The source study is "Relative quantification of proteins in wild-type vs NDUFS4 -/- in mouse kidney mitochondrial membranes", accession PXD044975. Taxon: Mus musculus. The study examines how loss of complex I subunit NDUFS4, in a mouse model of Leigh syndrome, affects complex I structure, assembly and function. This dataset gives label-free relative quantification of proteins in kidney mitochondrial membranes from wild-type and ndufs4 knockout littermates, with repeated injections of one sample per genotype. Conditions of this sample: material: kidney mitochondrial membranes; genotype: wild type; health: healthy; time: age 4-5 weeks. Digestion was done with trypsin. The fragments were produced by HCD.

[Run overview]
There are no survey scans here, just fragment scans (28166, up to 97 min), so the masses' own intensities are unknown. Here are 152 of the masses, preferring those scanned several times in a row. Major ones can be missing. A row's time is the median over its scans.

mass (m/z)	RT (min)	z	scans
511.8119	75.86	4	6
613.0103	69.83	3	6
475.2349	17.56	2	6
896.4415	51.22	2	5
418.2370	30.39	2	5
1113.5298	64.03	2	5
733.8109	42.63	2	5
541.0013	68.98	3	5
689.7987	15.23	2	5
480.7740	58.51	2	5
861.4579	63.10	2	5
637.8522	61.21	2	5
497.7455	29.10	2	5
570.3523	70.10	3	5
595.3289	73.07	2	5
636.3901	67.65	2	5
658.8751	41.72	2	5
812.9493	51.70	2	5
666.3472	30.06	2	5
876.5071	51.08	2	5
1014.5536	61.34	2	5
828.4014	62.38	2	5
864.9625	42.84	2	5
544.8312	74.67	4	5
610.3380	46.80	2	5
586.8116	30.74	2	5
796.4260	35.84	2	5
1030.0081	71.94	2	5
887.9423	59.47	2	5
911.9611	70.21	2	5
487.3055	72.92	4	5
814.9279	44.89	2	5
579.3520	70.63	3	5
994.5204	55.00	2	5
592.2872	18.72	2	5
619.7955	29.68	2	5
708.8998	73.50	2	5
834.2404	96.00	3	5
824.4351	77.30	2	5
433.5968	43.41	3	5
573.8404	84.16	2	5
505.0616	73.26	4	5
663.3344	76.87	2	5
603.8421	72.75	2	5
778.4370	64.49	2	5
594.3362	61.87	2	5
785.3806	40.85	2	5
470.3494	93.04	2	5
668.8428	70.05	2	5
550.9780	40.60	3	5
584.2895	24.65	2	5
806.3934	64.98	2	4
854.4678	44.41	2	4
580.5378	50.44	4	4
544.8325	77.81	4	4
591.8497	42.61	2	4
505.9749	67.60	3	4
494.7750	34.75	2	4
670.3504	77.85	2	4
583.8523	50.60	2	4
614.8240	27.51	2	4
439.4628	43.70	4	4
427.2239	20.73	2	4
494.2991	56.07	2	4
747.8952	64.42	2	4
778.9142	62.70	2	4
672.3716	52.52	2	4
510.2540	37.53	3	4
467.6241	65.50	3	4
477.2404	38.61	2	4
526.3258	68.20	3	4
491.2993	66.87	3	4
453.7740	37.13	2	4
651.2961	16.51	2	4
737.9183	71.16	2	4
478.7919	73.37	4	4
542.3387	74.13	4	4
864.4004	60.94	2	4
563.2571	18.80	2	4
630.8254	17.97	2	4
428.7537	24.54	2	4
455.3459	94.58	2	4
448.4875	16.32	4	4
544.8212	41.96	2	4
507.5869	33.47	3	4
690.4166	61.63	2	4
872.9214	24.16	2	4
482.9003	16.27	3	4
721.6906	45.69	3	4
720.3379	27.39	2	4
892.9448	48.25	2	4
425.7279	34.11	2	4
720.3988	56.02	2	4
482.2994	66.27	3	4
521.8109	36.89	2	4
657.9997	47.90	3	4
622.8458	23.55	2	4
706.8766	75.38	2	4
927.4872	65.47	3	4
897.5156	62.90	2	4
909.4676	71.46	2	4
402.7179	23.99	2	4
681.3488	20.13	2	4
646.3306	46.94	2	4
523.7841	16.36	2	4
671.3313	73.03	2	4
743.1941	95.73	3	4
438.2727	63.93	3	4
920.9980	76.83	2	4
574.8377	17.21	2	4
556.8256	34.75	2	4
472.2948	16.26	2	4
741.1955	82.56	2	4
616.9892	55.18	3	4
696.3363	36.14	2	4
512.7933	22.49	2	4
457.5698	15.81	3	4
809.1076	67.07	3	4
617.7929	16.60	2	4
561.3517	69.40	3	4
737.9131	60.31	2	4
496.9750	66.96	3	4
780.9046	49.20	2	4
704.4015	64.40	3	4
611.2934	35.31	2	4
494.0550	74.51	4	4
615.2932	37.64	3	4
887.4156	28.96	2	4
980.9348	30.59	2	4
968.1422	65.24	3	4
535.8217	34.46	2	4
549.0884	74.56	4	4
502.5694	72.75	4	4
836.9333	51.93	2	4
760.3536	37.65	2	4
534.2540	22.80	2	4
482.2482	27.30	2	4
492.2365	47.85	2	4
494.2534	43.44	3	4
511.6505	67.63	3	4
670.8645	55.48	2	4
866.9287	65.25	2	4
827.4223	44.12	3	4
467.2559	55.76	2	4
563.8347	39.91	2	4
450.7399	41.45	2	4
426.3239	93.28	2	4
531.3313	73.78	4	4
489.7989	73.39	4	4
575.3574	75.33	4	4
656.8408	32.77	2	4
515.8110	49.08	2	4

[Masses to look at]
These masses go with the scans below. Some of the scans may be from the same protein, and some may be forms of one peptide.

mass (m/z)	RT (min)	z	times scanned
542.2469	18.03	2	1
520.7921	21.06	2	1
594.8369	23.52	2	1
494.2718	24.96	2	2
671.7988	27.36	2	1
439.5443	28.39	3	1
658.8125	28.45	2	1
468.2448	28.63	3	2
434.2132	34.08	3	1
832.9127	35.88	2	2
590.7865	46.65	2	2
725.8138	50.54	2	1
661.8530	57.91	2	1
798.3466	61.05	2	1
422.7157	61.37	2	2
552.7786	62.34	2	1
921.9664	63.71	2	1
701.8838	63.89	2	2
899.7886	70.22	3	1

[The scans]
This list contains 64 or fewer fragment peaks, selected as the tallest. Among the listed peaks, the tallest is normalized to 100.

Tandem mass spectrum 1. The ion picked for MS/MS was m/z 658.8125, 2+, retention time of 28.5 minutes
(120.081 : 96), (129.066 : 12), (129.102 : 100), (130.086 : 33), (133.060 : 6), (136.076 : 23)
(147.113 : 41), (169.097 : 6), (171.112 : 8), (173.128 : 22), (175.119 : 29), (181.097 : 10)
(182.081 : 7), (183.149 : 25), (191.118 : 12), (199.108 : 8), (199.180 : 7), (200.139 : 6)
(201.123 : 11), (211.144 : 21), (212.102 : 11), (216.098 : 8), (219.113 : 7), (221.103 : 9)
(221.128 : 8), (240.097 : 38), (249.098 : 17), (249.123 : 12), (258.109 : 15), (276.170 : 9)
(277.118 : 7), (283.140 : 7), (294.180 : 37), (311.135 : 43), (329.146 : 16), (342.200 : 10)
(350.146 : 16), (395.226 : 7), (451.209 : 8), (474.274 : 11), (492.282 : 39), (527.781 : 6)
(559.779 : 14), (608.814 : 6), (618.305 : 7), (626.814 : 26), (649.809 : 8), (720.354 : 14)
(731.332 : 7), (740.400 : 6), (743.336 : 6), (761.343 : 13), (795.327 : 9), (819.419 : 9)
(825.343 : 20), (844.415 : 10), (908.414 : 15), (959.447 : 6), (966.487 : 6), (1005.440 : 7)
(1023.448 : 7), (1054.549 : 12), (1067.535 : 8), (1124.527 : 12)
Sequence: KGEM[Oxidation]DTFPTFK
ID confidence: very high
Labelled peaks:
m/z 120.081: imm(F)
m/z 129.102: y1-H2O+
m/z 130.086: y1-NH3+
m/z 147.113: y1+
m/z 169.097: b2-NH3+
m/z 276.170: y2-H2O+
m/z 294.180: y2+
m/z 395.226: y3+
m/z 474.274: y4-H2O+
m/z 492.282: y4+
m/z 626.814: precursor-CH4SO++
m/z 649.809: precursor-H2O++
m/z 740.400: y6+
m/z 761.343: b7-CH4SO+
m/z 825.343: b7+
m/z 959.447: b9-CH4SO+
m/z 1005.440: b9-H2O+
m/z 1023.448: b9+
m/z 1124.527: y10-CH4SO+

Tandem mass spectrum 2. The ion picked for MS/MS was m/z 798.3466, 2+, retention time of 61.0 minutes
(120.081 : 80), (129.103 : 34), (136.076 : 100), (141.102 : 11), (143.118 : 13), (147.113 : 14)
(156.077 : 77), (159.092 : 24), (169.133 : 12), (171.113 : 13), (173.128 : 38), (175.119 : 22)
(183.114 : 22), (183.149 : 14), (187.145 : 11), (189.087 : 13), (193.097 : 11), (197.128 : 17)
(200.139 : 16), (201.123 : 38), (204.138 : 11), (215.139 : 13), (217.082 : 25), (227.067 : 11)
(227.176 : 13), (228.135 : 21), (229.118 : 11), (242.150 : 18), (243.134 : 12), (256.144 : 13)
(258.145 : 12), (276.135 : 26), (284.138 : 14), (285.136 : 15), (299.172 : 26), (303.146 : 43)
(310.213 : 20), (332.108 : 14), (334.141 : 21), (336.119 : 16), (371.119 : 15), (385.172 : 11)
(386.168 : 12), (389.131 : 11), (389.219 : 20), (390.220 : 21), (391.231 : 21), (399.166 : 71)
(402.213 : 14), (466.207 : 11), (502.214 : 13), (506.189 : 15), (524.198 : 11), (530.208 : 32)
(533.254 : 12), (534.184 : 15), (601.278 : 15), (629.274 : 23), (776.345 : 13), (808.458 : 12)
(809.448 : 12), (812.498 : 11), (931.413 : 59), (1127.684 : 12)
Sequence: ISEDGYPWDMVFH
ID confidence: very high
Labelled peaks:
m/z 120.081: imm(F)
m/z 136.076: imm(Y)
m/z 156.077: y1+
m/z 159.092: imm(W)
m/z 173.128: a2+
m/z 183.114: b2-H2O+
m/z 201.123: b2+
m/z 285.136: y2-H2O+
m/z 303.146: y2+
m/z 332.108: internal SED
m/z 336.119: internal DGY
m/z 389.131: internal SEDG
m/z 399.166: internal PWD
m/z 402.213: y3+
m/z 466.207: y7++
m/z 502.214: b5+
m/z 530.208: internal PWDM
m/z 533.254: y4+
m/z 629.274: internal PWDMV
m/z 776.345: internal PWDMVF
m/z 931.413: y7+

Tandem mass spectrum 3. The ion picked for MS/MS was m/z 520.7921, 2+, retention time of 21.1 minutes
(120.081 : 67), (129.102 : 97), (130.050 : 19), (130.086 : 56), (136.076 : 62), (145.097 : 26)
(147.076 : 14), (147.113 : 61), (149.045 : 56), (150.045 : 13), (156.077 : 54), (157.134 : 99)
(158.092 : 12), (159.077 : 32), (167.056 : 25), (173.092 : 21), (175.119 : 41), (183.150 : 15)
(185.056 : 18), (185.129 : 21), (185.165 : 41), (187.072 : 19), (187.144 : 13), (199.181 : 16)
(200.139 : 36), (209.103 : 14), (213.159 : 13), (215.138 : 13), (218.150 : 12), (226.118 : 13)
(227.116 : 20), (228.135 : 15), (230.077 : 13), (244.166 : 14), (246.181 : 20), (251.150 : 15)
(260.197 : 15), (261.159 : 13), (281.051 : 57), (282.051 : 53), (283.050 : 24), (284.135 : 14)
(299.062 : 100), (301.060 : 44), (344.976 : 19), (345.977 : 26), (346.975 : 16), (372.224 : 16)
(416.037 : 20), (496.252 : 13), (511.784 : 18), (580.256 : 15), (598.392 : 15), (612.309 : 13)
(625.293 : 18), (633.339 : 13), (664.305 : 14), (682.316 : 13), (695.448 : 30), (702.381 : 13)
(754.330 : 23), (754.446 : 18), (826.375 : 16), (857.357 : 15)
Sequence: HTNIESLVK
ID confidence: low
Labelled peaks:
m/z 129.102: y1-H2O+
m/z 130.086: y1-NH3+
m/z 147.113: y1+
m/z 215.138: y4-NH3++
m/z 246.181: y2+
m/z 511.784: precursor-H2O++
m/z 664.305: b6-H2O+
m/z 682.316: b6+

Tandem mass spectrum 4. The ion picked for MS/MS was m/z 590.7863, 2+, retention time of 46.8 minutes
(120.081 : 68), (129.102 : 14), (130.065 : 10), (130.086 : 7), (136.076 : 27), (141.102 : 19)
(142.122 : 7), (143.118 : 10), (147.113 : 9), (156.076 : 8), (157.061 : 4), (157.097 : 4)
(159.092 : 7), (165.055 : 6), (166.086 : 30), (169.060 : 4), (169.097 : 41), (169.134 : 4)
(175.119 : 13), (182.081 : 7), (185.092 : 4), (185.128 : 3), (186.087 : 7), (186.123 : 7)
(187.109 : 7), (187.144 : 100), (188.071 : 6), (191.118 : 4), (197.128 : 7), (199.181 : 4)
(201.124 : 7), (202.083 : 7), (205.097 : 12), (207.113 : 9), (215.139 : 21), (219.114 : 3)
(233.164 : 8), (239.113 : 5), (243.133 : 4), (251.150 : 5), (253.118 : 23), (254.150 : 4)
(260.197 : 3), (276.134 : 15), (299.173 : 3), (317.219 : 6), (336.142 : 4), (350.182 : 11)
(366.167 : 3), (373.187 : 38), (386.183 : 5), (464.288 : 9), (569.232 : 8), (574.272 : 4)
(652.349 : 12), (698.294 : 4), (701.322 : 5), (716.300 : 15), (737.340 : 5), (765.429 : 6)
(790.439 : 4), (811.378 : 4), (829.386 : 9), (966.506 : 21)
Sequence: THSDQFLVSF
ID confidence: very high
Labelled peaks:
m/z 120.081: imm(F)
m/z 166.086: y1+
m/z 239.113: b2+
m/z 253.118: y2+
m/z 569.232: b5+
m/z 698.294: b6-H2O+
m/z 716.300: b6+
m/z 811.378: b7-H2O+
m/z 829.386: b7+

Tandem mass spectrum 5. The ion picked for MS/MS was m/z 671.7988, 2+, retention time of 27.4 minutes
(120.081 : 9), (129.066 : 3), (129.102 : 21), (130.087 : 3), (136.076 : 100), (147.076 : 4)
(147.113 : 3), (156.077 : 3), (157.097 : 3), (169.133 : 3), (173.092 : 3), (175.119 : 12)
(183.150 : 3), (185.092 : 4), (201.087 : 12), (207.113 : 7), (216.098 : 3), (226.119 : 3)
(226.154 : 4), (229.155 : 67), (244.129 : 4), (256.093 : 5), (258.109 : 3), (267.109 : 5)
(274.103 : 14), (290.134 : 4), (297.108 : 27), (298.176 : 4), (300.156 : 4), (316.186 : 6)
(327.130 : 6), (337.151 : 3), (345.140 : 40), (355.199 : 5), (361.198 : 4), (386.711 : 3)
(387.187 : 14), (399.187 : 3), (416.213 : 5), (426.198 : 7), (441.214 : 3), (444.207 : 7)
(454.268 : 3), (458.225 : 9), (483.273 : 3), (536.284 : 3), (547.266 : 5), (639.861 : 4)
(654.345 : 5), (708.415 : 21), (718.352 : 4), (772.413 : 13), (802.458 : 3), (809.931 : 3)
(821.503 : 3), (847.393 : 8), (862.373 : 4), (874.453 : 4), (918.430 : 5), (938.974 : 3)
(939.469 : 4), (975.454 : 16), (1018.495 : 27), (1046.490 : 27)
Sequence: IFRDGEEAGAYD
ID confidence: moderate
Labelled peaks:
m/z 120.081: imm(F)
m/z 136.076: imm(Y)
m/z 258.109: internal EAG
m/z 297.108: y2+
m/z 718.352: b6+
m/z 847.393: b7+
m/z 918.430: b8+
m/z 975.454: b9+
m/z 1018.495: a10+
m/z 1046.490: b10+

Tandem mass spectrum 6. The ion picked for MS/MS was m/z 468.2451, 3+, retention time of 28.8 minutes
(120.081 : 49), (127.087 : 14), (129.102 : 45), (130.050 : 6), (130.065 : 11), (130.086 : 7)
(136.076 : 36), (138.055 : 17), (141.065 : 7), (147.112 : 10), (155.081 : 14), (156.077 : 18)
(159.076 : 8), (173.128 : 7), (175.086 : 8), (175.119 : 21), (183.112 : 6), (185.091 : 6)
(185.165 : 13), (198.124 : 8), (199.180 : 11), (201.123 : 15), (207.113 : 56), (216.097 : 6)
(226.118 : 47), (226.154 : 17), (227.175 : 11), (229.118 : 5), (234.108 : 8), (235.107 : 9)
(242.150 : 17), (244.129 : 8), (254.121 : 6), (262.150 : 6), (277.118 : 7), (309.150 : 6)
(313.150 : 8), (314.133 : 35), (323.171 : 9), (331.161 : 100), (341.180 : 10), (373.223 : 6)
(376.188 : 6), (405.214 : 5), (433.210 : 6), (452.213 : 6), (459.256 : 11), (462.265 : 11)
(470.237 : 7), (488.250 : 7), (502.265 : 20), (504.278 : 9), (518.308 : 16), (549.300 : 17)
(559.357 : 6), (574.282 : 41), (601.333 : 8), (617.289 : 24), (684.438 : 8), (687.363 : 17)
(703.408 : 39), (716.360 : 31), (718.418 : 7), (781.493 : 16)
Sequence: DPKFEVIDKPQS
ID confidence: very high
Labelled peaks:
m/z 120.081: imm(F)
m/z 185.091: a2+
m/z 216.097: y2-H2O+
m/z 234.108: y2+
m/z 309.150: b5++
m/z 313.150: y3-H2O+
m/z 314.133: y3-NH3+
m/z 323.171: b3-H2O+
m/z 331.161: y3+
m/z 341.180: b3+
m/z 373.223: internal PKF
m/z 376.188: internal FEV
m/z 405.214: internal KFE
m/z 459.256: y4+
m/z 470.237: b4-H2O+
m/z 488.250: b4+
m/z 502.265: internal PKFE
m/z 504.278: internal KFEV
m/z 574.282: y5+
m/z 601.333: internal PKFEV
m/z 617.289: b5+
m/z 687.363: y6+
m/z 716.360: b6+

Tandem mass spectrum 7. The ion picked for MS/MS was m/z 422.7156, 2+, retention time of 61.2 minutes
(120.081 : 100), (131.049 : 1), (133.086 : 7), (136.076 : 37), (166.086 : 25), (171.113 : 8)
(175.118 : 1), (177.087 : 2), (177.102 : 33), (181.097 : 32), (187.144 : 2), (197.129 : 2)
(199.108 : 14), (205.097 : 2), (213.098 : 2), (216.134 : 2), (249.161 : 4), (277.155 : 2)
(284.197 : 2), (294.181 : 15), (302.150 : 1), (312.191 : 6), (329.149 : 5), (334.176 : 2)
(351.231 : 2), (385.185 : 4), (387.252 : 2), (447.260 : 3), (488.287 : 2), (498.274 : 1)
Sequence: GFPTIYF
ID confidence: high
Labelled peaks:
m/z 120.081: imm(F)
m/z 136.076: imm(Y)
m/z 166.086: y1+
m/z 171.113: internal PT-CO
m/z 177.102: a2+
m/z 181.097: internal PT-H2O
m/z 199.108: internal PT
m/z 205.097: b2+
m/z 249.161: internal IY-CO
m/z 277.155: internal IY
m/z 294.181: internal PTI-H2O
m/z 302.150: b3+
m/z 312.191: internal PTI
m/z 329.149: y2+
m/z 385.185: b4-H2O+
m/z 498.274: b5-H2O+

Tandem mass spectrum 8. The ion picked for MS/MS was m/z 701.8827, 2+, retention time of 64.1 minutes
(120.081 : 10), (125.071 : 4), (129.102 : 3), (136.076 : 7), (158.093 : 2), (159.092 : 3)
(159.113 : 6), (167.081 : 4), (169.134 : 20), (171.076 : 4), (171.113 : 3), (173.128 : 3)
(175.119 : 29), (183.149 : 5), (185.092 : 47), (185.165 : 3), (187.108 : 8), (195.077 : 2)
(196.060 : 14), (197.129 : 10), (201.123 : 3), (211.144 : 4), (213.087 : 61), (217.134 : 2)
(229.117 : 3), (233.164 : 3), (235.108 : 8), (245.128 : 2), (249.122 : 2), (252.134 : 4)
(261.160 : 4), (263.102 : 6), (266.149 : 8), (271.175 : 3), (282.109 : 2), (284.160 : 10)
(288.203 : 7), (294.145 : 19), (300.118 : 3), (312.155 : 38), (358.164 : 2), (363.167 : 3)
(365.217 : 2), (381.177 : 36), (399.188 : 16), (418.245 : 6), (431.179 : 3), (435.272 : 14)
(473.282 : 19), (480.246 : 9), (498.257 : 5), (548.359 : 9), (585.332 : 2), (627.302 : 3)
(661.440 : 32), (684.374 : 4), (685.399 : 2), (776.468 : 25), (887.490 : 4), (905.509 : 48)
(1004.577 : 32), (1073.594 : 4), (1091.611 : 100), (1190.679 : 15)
Sequence: DPVSVEDLLFIR
ID confidence: very high
Labelled peaks:
m/z 120.081: imm(F)
m/z 158.093: y1-NH3+
m/z 159.113: internal VS-CO
m/z 169.134: internal PV-CO
m/z 175.119: y1+
m/z 185.092: a2+
m/z 187.108: internal VS
m/z 195.077: b2-H2O+
m/z 197.129: internal PV
m/z 201.123: internal VE-CO
m/z 213.087: b2+
m/z 229.117: internal VE
m/z 233.164: internal LF-CO
m/z 261.160: internal LF
m/z 271.175: y2-NH3+
m/z 284.160: a3+
m/z 288.203: y2+
m/z 294.145: b3-H2O+
m/z 312.155: b3+
m/z 358.164: internal EDL
m/z 381.177: b4-H2O+
m/z 399.188: b4+
m/z 418.245: y3-NH3+
m/z 431.179: internal SVED
m/z 435.272: y3+
m/z 480.246: b5-H2O+
m/z 498.257: b5+
m/z 548.359: y4+
m/z 627.302: b6+
m/z 661.440: y5+
m/z 776.468: y6+
m/z 905.509: y7+
m/z 1004.577: y8+
m/z 1073.594: y9-H2O+
m/z 1091.611: y9+
m/z 1190.679: y10+

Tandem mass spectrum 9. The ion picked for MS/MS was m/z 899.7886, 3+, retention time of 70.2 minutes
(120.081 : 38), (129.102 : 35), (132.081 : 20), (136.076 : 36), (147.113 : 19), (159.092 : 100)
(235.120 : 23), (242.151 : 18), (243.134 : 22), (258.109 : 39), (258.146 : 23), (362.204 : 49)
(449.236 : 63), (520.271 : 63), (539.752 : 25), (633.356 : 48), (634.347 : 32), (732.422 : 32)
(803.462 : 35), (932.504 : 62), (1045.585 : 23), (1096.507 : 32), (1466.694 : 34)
Sequence: HPPAIYSDNTLQEWLEAVLASSQK
ID confidence: very high
Labelled peaks:
m/z 129.102: y1-H2O+
m/z 136.076: imm(Y)
m/z 147.113: y1+
m/z 159.092: imm(W)
m/z 235.120: b2+
m/z 242.151: internal LQ
m/z 243.134: internal LE
m/z 258.109: internal QE
m/z 258.146: y2-NH3+
m/z 362.204: y3+
m/z 449.236: y4+
m/z 520.271: y5+
m/z 539.752: b10-H2O++
m/z 633.356: y6+
m/z 732.422: y7+
m/z 803.462: y8+
m/z 932.504: y9+
m/z 1045.585: y10+
m/z 1096.507: b10+
m/z 1466.694: b13+

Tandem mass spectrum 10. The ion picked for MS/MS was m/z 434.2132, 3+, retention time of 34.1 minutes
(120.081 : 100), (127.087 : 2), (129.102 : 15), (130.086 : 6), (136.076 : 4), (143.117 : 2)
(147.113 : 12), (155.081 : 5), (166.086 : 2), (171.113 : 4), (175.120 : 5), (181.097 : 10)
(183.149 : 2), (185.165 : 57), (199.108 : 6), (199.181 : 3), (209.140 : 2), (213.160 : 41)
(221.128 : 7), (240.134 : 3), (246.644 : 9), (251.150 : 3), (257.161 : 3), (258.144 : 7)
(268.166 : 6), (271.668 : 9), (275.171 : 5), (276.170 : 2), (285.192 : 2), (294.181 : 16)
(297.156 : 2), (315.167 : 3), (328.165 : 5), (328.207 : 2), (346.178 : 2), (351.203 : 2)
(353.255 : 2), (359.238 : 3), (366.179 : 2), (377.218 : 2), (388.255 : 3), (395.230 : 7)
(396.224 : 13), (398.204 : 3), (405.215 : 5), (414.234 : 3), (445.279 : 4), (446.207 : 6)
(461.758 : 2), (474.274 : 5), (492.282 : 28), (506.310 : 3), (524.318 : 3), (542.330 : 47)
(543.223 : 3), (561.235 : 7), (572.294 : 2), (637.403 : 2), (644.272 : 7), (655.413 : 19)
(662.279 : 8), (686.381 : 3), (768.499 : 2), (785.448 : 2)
Relative to scan 1, the neutral mass is about 15.99 Da lighter. Recurring here: that scan's y1+, y2+, y3+ and y4+.
Sequence: KGEMDTFPTFK
ID confidence: very high
Labelled peaks:
m/z 120.081: imm(F)
m/z 129.102: y1-H2O+
m/z 130.086: y1-NH3+
m/z 147.113: y1+
m/z 246.644: y4++
m/z 276.170: y2-H2O+
m/z 294.181: y2+
m/z 297.156: b3-H2O+
m/z 315.167: b3+
m/z 328.165: internal TFP-H2O
m/z 346.178: internal TFP
m/z 377.218: y3-H2O+
m/z 395.230: y3+
m/z 446.207: b4+
m/z 474.274: y4-H2O+
m/z 492.282: y4+
m/z 543.223: b5-H2O+
m/z 561.235: b5+
m/z 644.272: b6-H2O+
m/z 662.279: b6+

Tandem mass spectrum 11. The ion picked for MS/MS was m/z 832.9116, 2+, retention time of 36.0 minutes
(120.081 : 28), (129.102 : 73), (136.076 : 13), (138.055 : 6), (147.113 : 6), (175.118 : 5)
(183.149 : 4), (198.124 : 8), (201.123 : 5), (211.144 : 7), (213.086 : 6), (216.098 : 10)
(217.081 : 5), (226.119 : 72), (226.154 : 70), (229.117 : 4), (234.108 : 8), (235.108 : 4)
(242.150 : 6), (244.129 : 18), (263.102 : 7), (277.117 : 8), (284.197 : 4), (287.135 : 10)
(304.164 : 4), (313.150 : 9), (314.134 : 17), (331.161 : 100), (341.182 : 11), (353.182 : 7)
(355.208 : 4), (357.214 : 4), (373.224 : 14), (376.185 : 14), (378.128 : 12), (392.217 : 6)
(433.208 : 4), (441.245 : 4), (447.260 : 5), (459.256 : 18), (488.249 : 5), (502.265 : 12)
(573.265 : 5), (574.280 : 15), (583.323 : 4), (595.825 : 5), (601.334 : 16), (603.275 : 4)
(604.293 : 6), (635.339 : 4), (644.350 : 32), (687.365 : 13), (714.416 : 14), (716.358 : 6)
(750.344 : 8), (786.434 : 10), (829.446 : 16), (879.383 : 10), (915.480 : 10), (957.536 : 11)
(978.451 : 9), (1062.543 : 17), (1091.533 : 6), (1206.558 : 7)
Compared with scan 6, this peptide measures about 262.10 Da heavier. The peaks in common include that scan's y2+, y3+, y4+, y5+ and y6+. Shifted by that mass: scan 6's b3+ to 603.275 (b5+ here), b4+ to 750.344 (b6+ here), b5+ to 879.383 (b7+ here), b6+ to 978.451 (b8+ here).
Sequence: FDDPKFEVIDKPQS
ID confidence: very high
Labelled peaks:
m/z 120.081: imm(F)
m/z 198.124: internal PQ-CO
m/z 201.123: internal EV-CO
m/z 213.086: internal DP
m/z 216.098: y2-H2O+
m/z 217.081: y2-NH3+
m/z 226.119: internal PQ
m/z 226.154: internal PK
m/z 229.117: internal EV
m/z 234.108: y2+
m/z 235.108: a2+
m/z 244.129: internal DK
m/z 263.102: b2+
m/z 277.117: internal FE
m/z 313.150: y3-H2O+
m/z 314.134: y3-NH3+
m/z 331.161: y3+
m/z 341.182: internal DPK
m/z 357.214: internal IDK
m/z 373.224: internal PKF
m/z 376.185: internal FEV
m/z 378.128: b3+
m/z 441.245: y4-H2O+
m/z 459.256: y4+
m/z 488.249: internal DPKF
m/z 502.265: internal PKFE
m/z 574.280: y5+
m/z 595.825: y10++
m/z 601.334: internal PKFEV
m/z 603.275: b5+
m/z 635.339: y11-H2O++
m/z 644.350: y11++
m/z 687.365: y6+
m/z 714.416: internal PKFEVI
m/z 716.358: b12++
m/z 750.344: b6+
m/z 786.434: y7+
m/z 879.383: b7+
m/z 915.480: y8+
m/z 978.451: b8+
m/z 1062.543: y9+
m/z 1091.533: b9+
m/z 1206.558: b10+

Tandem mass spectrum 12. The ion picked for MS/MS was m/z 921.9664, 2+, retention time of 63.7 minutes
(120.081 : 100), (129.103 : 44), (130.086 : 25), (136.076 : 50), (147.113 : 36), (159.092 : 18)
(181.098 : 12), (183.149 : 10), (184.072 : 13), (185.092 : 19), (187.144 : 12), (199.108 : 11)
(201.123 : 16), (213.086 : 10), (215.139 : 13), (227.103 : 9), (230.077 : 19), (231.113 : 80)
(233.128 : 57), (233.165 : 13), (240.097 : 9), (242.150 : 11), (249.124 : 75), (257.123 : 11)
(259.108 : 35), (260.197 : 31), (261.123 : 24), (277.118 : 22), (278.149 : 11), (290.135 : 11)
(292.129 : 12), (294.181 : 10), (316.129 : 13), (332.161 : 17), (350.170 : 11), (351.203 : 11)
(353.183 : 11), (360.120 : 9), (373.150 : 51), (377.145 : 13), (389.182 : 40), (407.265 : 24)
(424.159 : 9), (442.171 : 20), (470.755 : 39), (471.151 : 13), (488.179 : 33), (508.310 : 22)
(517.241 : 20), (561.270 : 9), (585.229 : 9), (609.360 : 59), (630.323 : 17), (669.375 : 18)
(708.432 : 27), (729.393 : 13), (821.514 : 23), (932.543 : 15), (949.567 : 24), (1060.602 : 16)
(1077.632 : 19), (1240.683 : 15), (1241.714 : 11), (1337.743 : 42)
Sequence: EFNDPYQQLVTTFIK
ID confidence: very high
Labelled peaks:
m/z 120.081: imm(F)
m/z 129.103: y1-H2O+
m/z 130.086: y1-NH3+
m/z 136.076: imm(Y)
m/z 147.113: y1+
m/z 185.092: internal DP-CO
m/z 201.123: internal VT
m/z 213.086: internal DP
m/z 230.077: internal ND
m/z 233.128: internal PY-CO
m/z 242.150: internal QL
m/z 249.124: a2+
m/z 257.123: internal QQ
m/z 259.108: b2-H2O+
m/z 260.197: y2+
m/z 261.123: internal PY
m/z 277.118: b2+
m/z 292.129: internal YQ
m/z 332.161: internal TTF-H2O
m/z 350.170: internal TTF
m/z 373.150: b3-H2O+
m/z 377.145: internal FND
m/z 389.182: internal PYQ
m/z 407.265: y3+
m/z 488.179: b4-H2O+
m/z 508.310: y4+
m/z 517.241: internal PYQQ
m/z 585.229: b5-H2O+
m/z 609.360: y5+
m/z 630.323: internal PYQQL
m/z 669.375: y11++
m/z 708.432: y6+
m/z 729.393: internal PYQQLV
m/z 821.514: y7+
m/z 932.543: y8-NH3+
m/z 949.567: y8+
m/z 1060.602: y9-NH3+
m/z 1077.632: y9+
m/z 1240.683: y10+
m/z 1337.743: y11+

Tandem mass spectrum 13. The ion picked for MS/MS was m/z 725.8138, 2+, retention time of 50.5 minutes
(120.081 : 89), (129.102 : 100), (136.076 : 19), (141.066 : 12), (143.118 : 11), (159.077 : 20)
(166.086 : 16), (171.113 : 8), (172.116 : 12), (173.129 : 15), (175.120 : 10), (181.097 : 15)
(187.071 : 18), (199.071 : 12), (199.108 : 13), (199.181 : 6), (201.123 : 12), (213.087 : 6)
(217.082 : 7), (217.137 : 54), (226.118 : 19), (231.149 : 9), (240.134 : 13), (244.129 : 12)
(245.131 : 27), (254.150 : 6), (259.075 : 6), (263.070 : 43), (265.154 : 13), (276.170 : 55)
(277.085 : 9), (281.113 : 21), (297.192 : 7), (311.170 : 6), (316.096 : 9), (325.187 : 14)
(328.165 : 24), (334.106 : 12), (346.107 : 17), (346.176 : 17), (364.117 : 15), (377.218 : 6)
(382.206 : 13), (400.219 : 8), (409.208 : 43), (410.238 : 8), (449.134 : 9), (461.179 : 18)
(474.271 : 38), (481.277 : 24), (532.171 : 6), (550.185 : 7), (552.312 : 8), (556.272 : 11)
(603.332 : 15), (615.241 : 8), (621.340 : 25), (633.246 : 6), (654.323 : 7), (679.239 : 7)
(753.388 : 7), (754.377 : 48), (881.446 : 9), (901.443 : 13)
Sequence: GEM[Oxidation]DTFPTFKFD
ID confidence: very high
Labelled peaks:
m/z 120.081: imm(F)
m/z 159.077: a2+
m/z 187.071: b2+
m/z 281.113: y2+
m/z 316.096: b3-H2O+
m/z 328.165: internal TFP-H2O
m/z 334.106: b3+
m/z 346.107: internal M[Oxidation]DT-H2O
m/z 346.176: internal TFP
m/z 364.117: internal M[Oxidation]DT
m/z 377.218: internal TFK
m/z 409.208: y3+
m/z 449.134: b4+
m/z 474.271: internal PTFK
m/z 532.171: b5-H2O+
m/z 550.185: b5+
m/z 556.272: y4+
m/z 621.340: internal PTFKF
m/z 679.239: b6-H2O+
m/z 754.377: y6+
m/z 901.443: y7+

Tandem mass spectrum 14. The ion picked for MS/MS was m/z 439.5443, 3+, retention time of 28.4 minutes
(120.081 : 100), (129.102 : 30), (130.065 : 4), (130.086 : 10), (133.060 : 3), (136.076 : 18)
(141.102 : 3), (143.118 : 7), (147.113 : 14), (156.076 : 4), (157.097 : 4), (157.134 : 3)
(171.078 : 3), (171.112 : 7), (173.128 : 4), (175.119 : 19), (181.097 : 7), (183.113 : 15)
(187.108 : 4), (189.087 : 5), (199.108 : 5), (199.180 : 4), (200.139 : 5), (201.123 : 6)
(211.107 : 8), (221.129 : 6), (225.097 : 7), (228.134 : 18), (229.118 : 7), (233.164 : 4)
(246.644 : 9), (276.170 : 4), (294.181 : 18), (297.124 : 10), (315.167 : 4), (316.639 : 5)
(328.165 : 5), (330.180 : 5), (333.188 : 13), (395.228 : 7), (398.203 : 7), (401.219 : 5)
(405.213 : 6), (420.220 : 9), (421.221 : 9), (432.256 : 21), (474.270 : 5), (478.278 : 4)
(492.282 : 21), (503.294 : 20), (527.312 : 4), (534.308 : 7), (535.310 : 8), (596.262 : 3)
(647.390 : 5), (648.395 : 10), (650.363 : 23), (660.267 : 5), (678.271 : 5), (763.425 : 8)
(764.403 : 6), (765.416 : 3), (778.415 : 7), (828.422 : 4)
Same neutral mass as scan 1, at another charge and at about the same time. Shared peaks include scan 1's y1+, y2+, y3+ and y4+.
Sequence: KGEM[Oxidation]DTFPTFK
ID confidence: very high
Labelled peaks:
m/z 120.081: imm(F)
m/z 129.102: y1-H2O+
m/z 130.086: y1-NH3+
m/z 147.113: y1+
m/z 246.644: y4++
m/z 276.170: y2-H2O+
m/z 294.181: y2+
m/z 315.167: b3+
m/z 395.228: y3+
m/z 398.203: b4-CH4SO+
m/z 474.270: y4-H2O+
m/z 492.282: y4+
m/z 660.267: b6-H2O+
m/z 678.271: b6+

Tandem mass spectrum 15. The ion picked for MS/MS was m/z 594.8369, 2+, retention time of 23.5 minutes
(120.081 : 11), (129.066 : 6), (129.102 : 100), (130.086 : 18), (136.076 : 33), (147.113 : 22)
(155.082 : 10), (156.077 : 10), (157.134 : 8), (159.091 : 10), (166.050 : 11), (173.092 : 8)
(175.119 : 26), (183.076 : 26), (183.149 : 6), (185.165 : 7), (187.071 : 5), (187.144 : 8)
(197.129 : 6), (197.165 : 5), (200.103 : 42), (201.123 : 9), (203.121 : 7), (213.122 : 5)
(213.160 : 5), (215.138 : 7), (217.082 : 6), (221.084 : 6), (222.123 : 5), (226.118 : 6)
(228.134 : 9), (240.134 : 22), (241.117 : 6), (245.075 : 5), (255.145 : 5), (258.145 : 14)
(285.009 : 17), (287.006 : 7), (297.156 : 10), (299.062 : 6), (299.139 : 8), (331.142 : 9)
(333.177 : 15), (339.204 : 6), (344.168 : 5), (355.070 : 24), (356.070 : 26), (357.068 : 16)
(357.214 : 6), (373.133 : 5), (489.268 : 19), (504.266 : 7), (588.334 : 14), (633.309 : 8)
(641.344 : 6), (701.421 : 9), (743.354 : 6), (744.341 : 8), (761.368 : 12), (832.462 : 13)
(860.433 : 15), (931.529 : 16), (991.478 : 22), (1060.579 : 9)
Sequence: KEVMIVGVGEK
ID confidence: very high
Labelled peaks:
m/z 129.102: y1-H2O+
m/z 130.086: y1-NH3+
m/z 147.113: y1+
m/z 240.134: b2-H2O+
m/z 241.117: b2-NH3+
m/z 258.145: b2+
m/z 333.177: y3+
m/z 339.204: b3-H2O+
m/z 357.214: b3+
m/z 489.268: y5+
m/z 588.334: y6+
m/z 701.421: y7+
m/z 832.462: y8+
m/z 931.529: y9+
m/z 1060.579: y10+

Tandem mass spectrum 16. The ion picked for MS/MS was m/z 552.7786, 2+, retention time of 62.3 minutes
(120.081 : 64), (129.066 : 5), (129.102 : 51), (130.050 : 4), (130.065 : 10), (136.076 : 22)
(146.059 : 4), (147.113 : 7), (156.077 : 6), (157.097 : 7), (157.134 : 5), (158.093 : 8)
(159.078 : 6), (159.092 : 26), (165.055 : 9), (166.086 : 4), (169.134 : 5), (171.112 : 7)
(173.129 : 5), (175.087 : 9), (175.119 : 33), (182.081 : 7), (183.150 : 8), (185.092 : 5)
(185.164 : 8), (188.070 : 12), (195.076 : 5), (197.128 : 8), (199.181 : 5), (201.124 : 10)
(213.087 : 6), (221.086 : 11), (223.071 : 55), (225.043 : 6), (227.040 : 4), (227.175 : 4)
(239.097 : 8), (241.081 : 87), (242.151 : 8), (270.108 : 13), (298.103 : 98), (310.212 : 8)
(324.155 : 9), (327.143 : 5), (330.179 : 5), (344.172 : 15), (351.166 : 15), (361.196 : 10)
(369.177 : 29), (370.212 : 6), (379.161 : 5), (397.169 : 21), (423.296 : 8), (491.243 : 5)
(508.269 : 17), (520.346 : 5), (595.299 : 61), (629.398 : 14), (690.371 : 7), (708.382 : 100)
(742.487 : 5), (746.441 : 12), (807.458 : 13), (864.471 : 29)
Sequence: EQ[Ammonia-loss]GVLSFWR
ID confidence: moderate
Labelled peaks:
m/z 120.081: imm(F)
m/z 129.102: internal GV-CO
m/z 157.097: internal GV
m/z 158.093: y1-NH3+
m/z 159.092: imm(W)
m/z 173.129: internal LS-CO
m/z 175.119: y1+
m/z 201.124: internal LS
m/z 213.087: a2+
m/z 223.071: b2-H2O+
m/z 241.081: b2+
m/z 270.108: a3+
m/z 298.103: b3+
m/z 344.172: y2-NH3+
m/z 361.196: y2+
m/z 369.177: a4+
m/z 379.161: b4-H2O+
m/z 397.169: b4+
m/z 491.243: y3-NH3+
m/z 508.269: y3+
m/z 595.299: y4+
m/z 690.371: y5-H2O+
m/z 708.382: y5+
m/z 807.458: y6+
m/z 864.471: y7+

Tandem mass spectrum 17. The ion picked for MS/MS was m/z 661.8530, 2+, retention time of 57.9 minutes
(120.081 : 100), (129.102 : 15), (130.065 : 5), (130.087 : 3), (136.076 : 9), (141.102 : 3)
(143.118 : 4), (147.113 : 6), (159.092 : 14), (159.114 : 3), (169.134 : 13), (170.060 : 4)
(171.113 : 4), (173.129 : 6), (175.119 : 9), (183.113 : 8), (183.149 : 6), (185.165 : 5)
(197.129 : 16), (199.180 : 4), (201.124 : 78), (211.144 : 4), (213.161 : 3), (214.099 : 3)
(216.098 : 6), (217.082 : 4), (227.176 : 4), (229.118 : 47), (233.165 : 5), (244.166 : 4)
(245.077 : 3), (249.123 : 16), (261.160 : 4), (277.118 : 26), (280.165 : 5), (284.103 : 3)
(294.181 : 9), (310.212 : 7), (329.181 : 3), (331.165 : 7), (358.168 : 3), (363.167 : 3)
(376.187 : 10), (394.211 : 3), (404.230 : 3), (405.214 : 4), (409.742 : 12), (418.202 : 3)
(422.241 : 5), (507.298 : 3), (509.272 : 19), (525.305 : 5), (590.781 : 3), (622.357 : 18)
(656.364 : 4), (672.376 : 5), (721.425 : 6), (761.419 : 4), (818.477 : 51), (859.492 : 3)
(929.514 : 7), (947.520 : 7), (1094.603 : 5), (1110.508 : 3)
Sequence: DLFEPVLSQFK
ID confidence: very high
Labelled peaks:
m/z 120.081: imm(F)
m/z 129.102: y1-H2O+
m/z 130.087: y1-NH3+
m/z 147.113: y1+
m/z 169.134: internal PV-CO
m/z 185.165: internal VL-CO
m/z 197.129: internal PV
m/z 201.124: a2+
m/z 213.161: internal VL
m/z 216.098: internal SQ
m/z 229.118: b2+
m/z 233.165: internal LF-CO
m/z 249.123: internal FE-CO
m/z 261.160: internal LF
m/z 277.118: internal FE
m/z 294.181: y2+
m/z 310.212: internal PVL
m/z 329.181: internal LSQ
m/z 363.167: internal SQF
m/z 376.187: b3+
m/z 404.230: y3-H2O+
m/z 405.214: y3-NH3+
m/z 409.742: y7++
m/z 422.241: y3+
m/z 509.272: y4+
m/z 525.305: internal PVLSQ
m/z 622.357: y5+
m/z 672.376: internal PVLSQF
m/z 721.425: y6+
m/z 818.477: y7+
m/z 929.514: y8-H2O+
m/z 947.520: y8+

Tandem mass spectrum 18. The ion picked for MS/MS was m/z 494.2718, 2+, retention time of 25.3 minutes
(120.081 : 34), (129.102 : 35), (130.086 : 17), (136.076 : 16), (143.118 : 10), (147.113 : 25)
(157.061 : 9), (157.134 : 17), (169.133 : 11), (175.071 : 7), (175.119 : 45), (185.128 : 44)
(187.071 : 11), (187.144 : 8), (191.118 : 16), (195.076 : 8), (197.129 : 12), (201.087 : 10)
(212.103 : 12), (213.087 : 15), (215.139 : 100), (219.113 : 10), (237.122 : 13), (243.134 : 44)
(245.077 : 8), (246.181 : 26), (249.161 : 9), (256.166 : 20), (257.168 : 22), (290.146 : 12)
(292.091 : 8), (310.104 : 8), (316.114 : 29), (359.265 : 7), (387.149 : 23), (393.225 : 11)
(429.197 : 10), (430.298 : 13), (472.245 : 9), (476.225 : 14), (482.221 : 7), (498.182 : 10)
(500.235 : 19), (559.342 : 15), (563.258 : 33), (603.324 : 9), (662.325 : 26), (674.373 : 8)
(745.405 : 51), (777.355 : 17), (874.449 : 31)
Sequence: LEADALEVK
ID confidence: very high
Labelled peaks:
m/z 129.102: y1-H2O+
m/z 130.086: y1-NH3+
m/z 147.113: y1+
m/z 215.139: a2+
m/z 243.134: b2+
m/z 246.181: y2+
m/z 316.114: internal EAD
m/z 387.149: internal EADA
m/z 429.197: b4+
m/z 482.221: b5-H2O+
m/z 500.235: b5+
m/z 559.342: y5+
m/z 674.373: y6+
m/z 745.405: y7+
m/z 874.449: y8+

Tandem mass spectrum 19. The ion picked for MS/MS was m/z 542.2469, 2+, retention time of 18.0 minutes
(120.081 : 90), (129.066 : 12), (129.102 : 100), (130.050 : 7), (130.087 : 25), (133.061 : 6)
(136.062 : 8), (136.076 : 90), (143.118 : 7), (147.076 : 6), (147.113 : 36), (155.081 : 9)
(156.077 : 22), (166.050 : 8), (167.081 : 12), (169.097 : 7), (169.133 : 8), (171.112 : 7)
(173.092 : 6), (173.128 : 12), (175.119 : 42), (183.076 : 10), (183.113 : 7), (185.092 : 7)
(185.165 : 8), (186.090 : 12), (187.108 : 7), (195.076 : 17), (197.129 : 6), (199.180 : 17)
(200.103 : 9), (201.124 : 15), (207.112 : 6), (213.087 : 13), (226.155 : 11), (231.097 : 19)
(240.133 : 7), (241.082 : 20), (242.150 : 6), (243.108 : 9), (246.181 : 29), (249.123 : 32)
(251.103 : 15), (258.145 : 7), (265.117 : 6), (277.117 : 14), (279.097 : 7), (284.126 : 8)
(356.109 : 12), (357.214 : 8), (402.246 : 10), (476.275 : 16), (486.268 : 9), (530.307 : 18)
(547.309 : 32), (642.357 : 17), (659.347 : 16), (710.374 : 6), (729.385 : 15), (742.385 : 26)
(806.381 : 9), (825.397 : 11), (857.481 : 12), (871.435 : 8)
Sequence: EEDYATEVK
ID confidence: very high
Labelled peaks:
m/z 129.102: y1-H2O+
m/z 130.087: y1-NH3+
m/z 136.076: imm(Y)
m/z 147.113: y1+
m/z 231.097: a2+
m/z 241.082: b2-H2O+
m/z 246.181: y2+
m/z 356.109: b3-H2O+
m/z 357.214: y3-H2O+
m/z 476.275: y4+
m/z 547.309: y5+
m/z 710.374: y6+
m/z 825.397: y7+

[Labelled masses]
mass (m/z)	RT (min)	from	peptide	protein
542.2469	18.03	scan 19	EEDYATEVK	Pdia4
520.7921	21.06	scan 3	HTNIESLVK (uncertain)	Pdia3, if the peptide is right
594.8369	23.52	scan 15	KEVMIVGVGEK	Atp5f1c
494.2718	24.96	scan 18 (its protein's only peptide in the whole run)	LEADALEVK	Eea1 (rests on one peptide)
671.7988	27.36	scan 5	IFRDGEEAGAYD (uncertain)	Pdia3, if the peptide is right
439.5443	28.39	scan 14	KGEM[Oxidation]DTFPTFK	Atp5pf
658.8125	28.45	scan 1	KGEM[Oxidation]DTFPTFK	Atp5pf
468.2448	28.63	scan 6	DPKFEVIDKPQS	Atp5pf
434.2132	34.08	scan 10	KGEMDTFPTFK	Atp5pf
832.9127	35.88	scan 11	FDDPKFEVIDKPQS	Atp5pf
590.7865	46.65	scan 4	THSDQFLVSF	Atp5f1c
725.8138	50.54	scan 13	GEM[Oxidation]DTFPTFKFD	Atp5pf
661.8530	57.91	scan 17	DLFEPVLSQFK	Fam151a
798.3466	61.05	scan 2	ISEDGYPWDMVFH	Fmo2
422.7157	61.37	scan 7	GFPTIYF	Pdia3 (or a close relative)
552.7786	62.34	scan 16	EQ[Ammonia-loss]GVLSFWR (uncertain)	Slc25a5, if the peptide is right
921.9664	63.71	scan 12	EFNDPYQQLVTTFIK	Pcyox1
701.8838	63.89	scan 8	DPVSVEDLLFIR	Fam151a
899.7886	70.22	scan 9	HPPAIYSDNTLQEWLEAVLASSQK	Fam151a

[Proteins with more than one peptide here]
- Scans 1, 6, 10, 11, 13 and 14: 4 peptides of ATP synthase peripheral stalk subunit F6, mitochondrial (Atp5pf, P97450). These scans cover residues 84-108 of its 108 residues.
- Scans 4 and 15: 2 peptides of ATP synthase F(1) complex subunit gamma, mitochondrial (Atp5f1c, Q91VR2). These scans cover residues 126-136 and 144-153 of its 298 residues.
- Scans 8, 9 and 17: 3 peptides of Protein FAM151A (Fam151a, Q8QZW3). These scans cover residues 119-142, 282-293 and 304-314 of its 608 residues.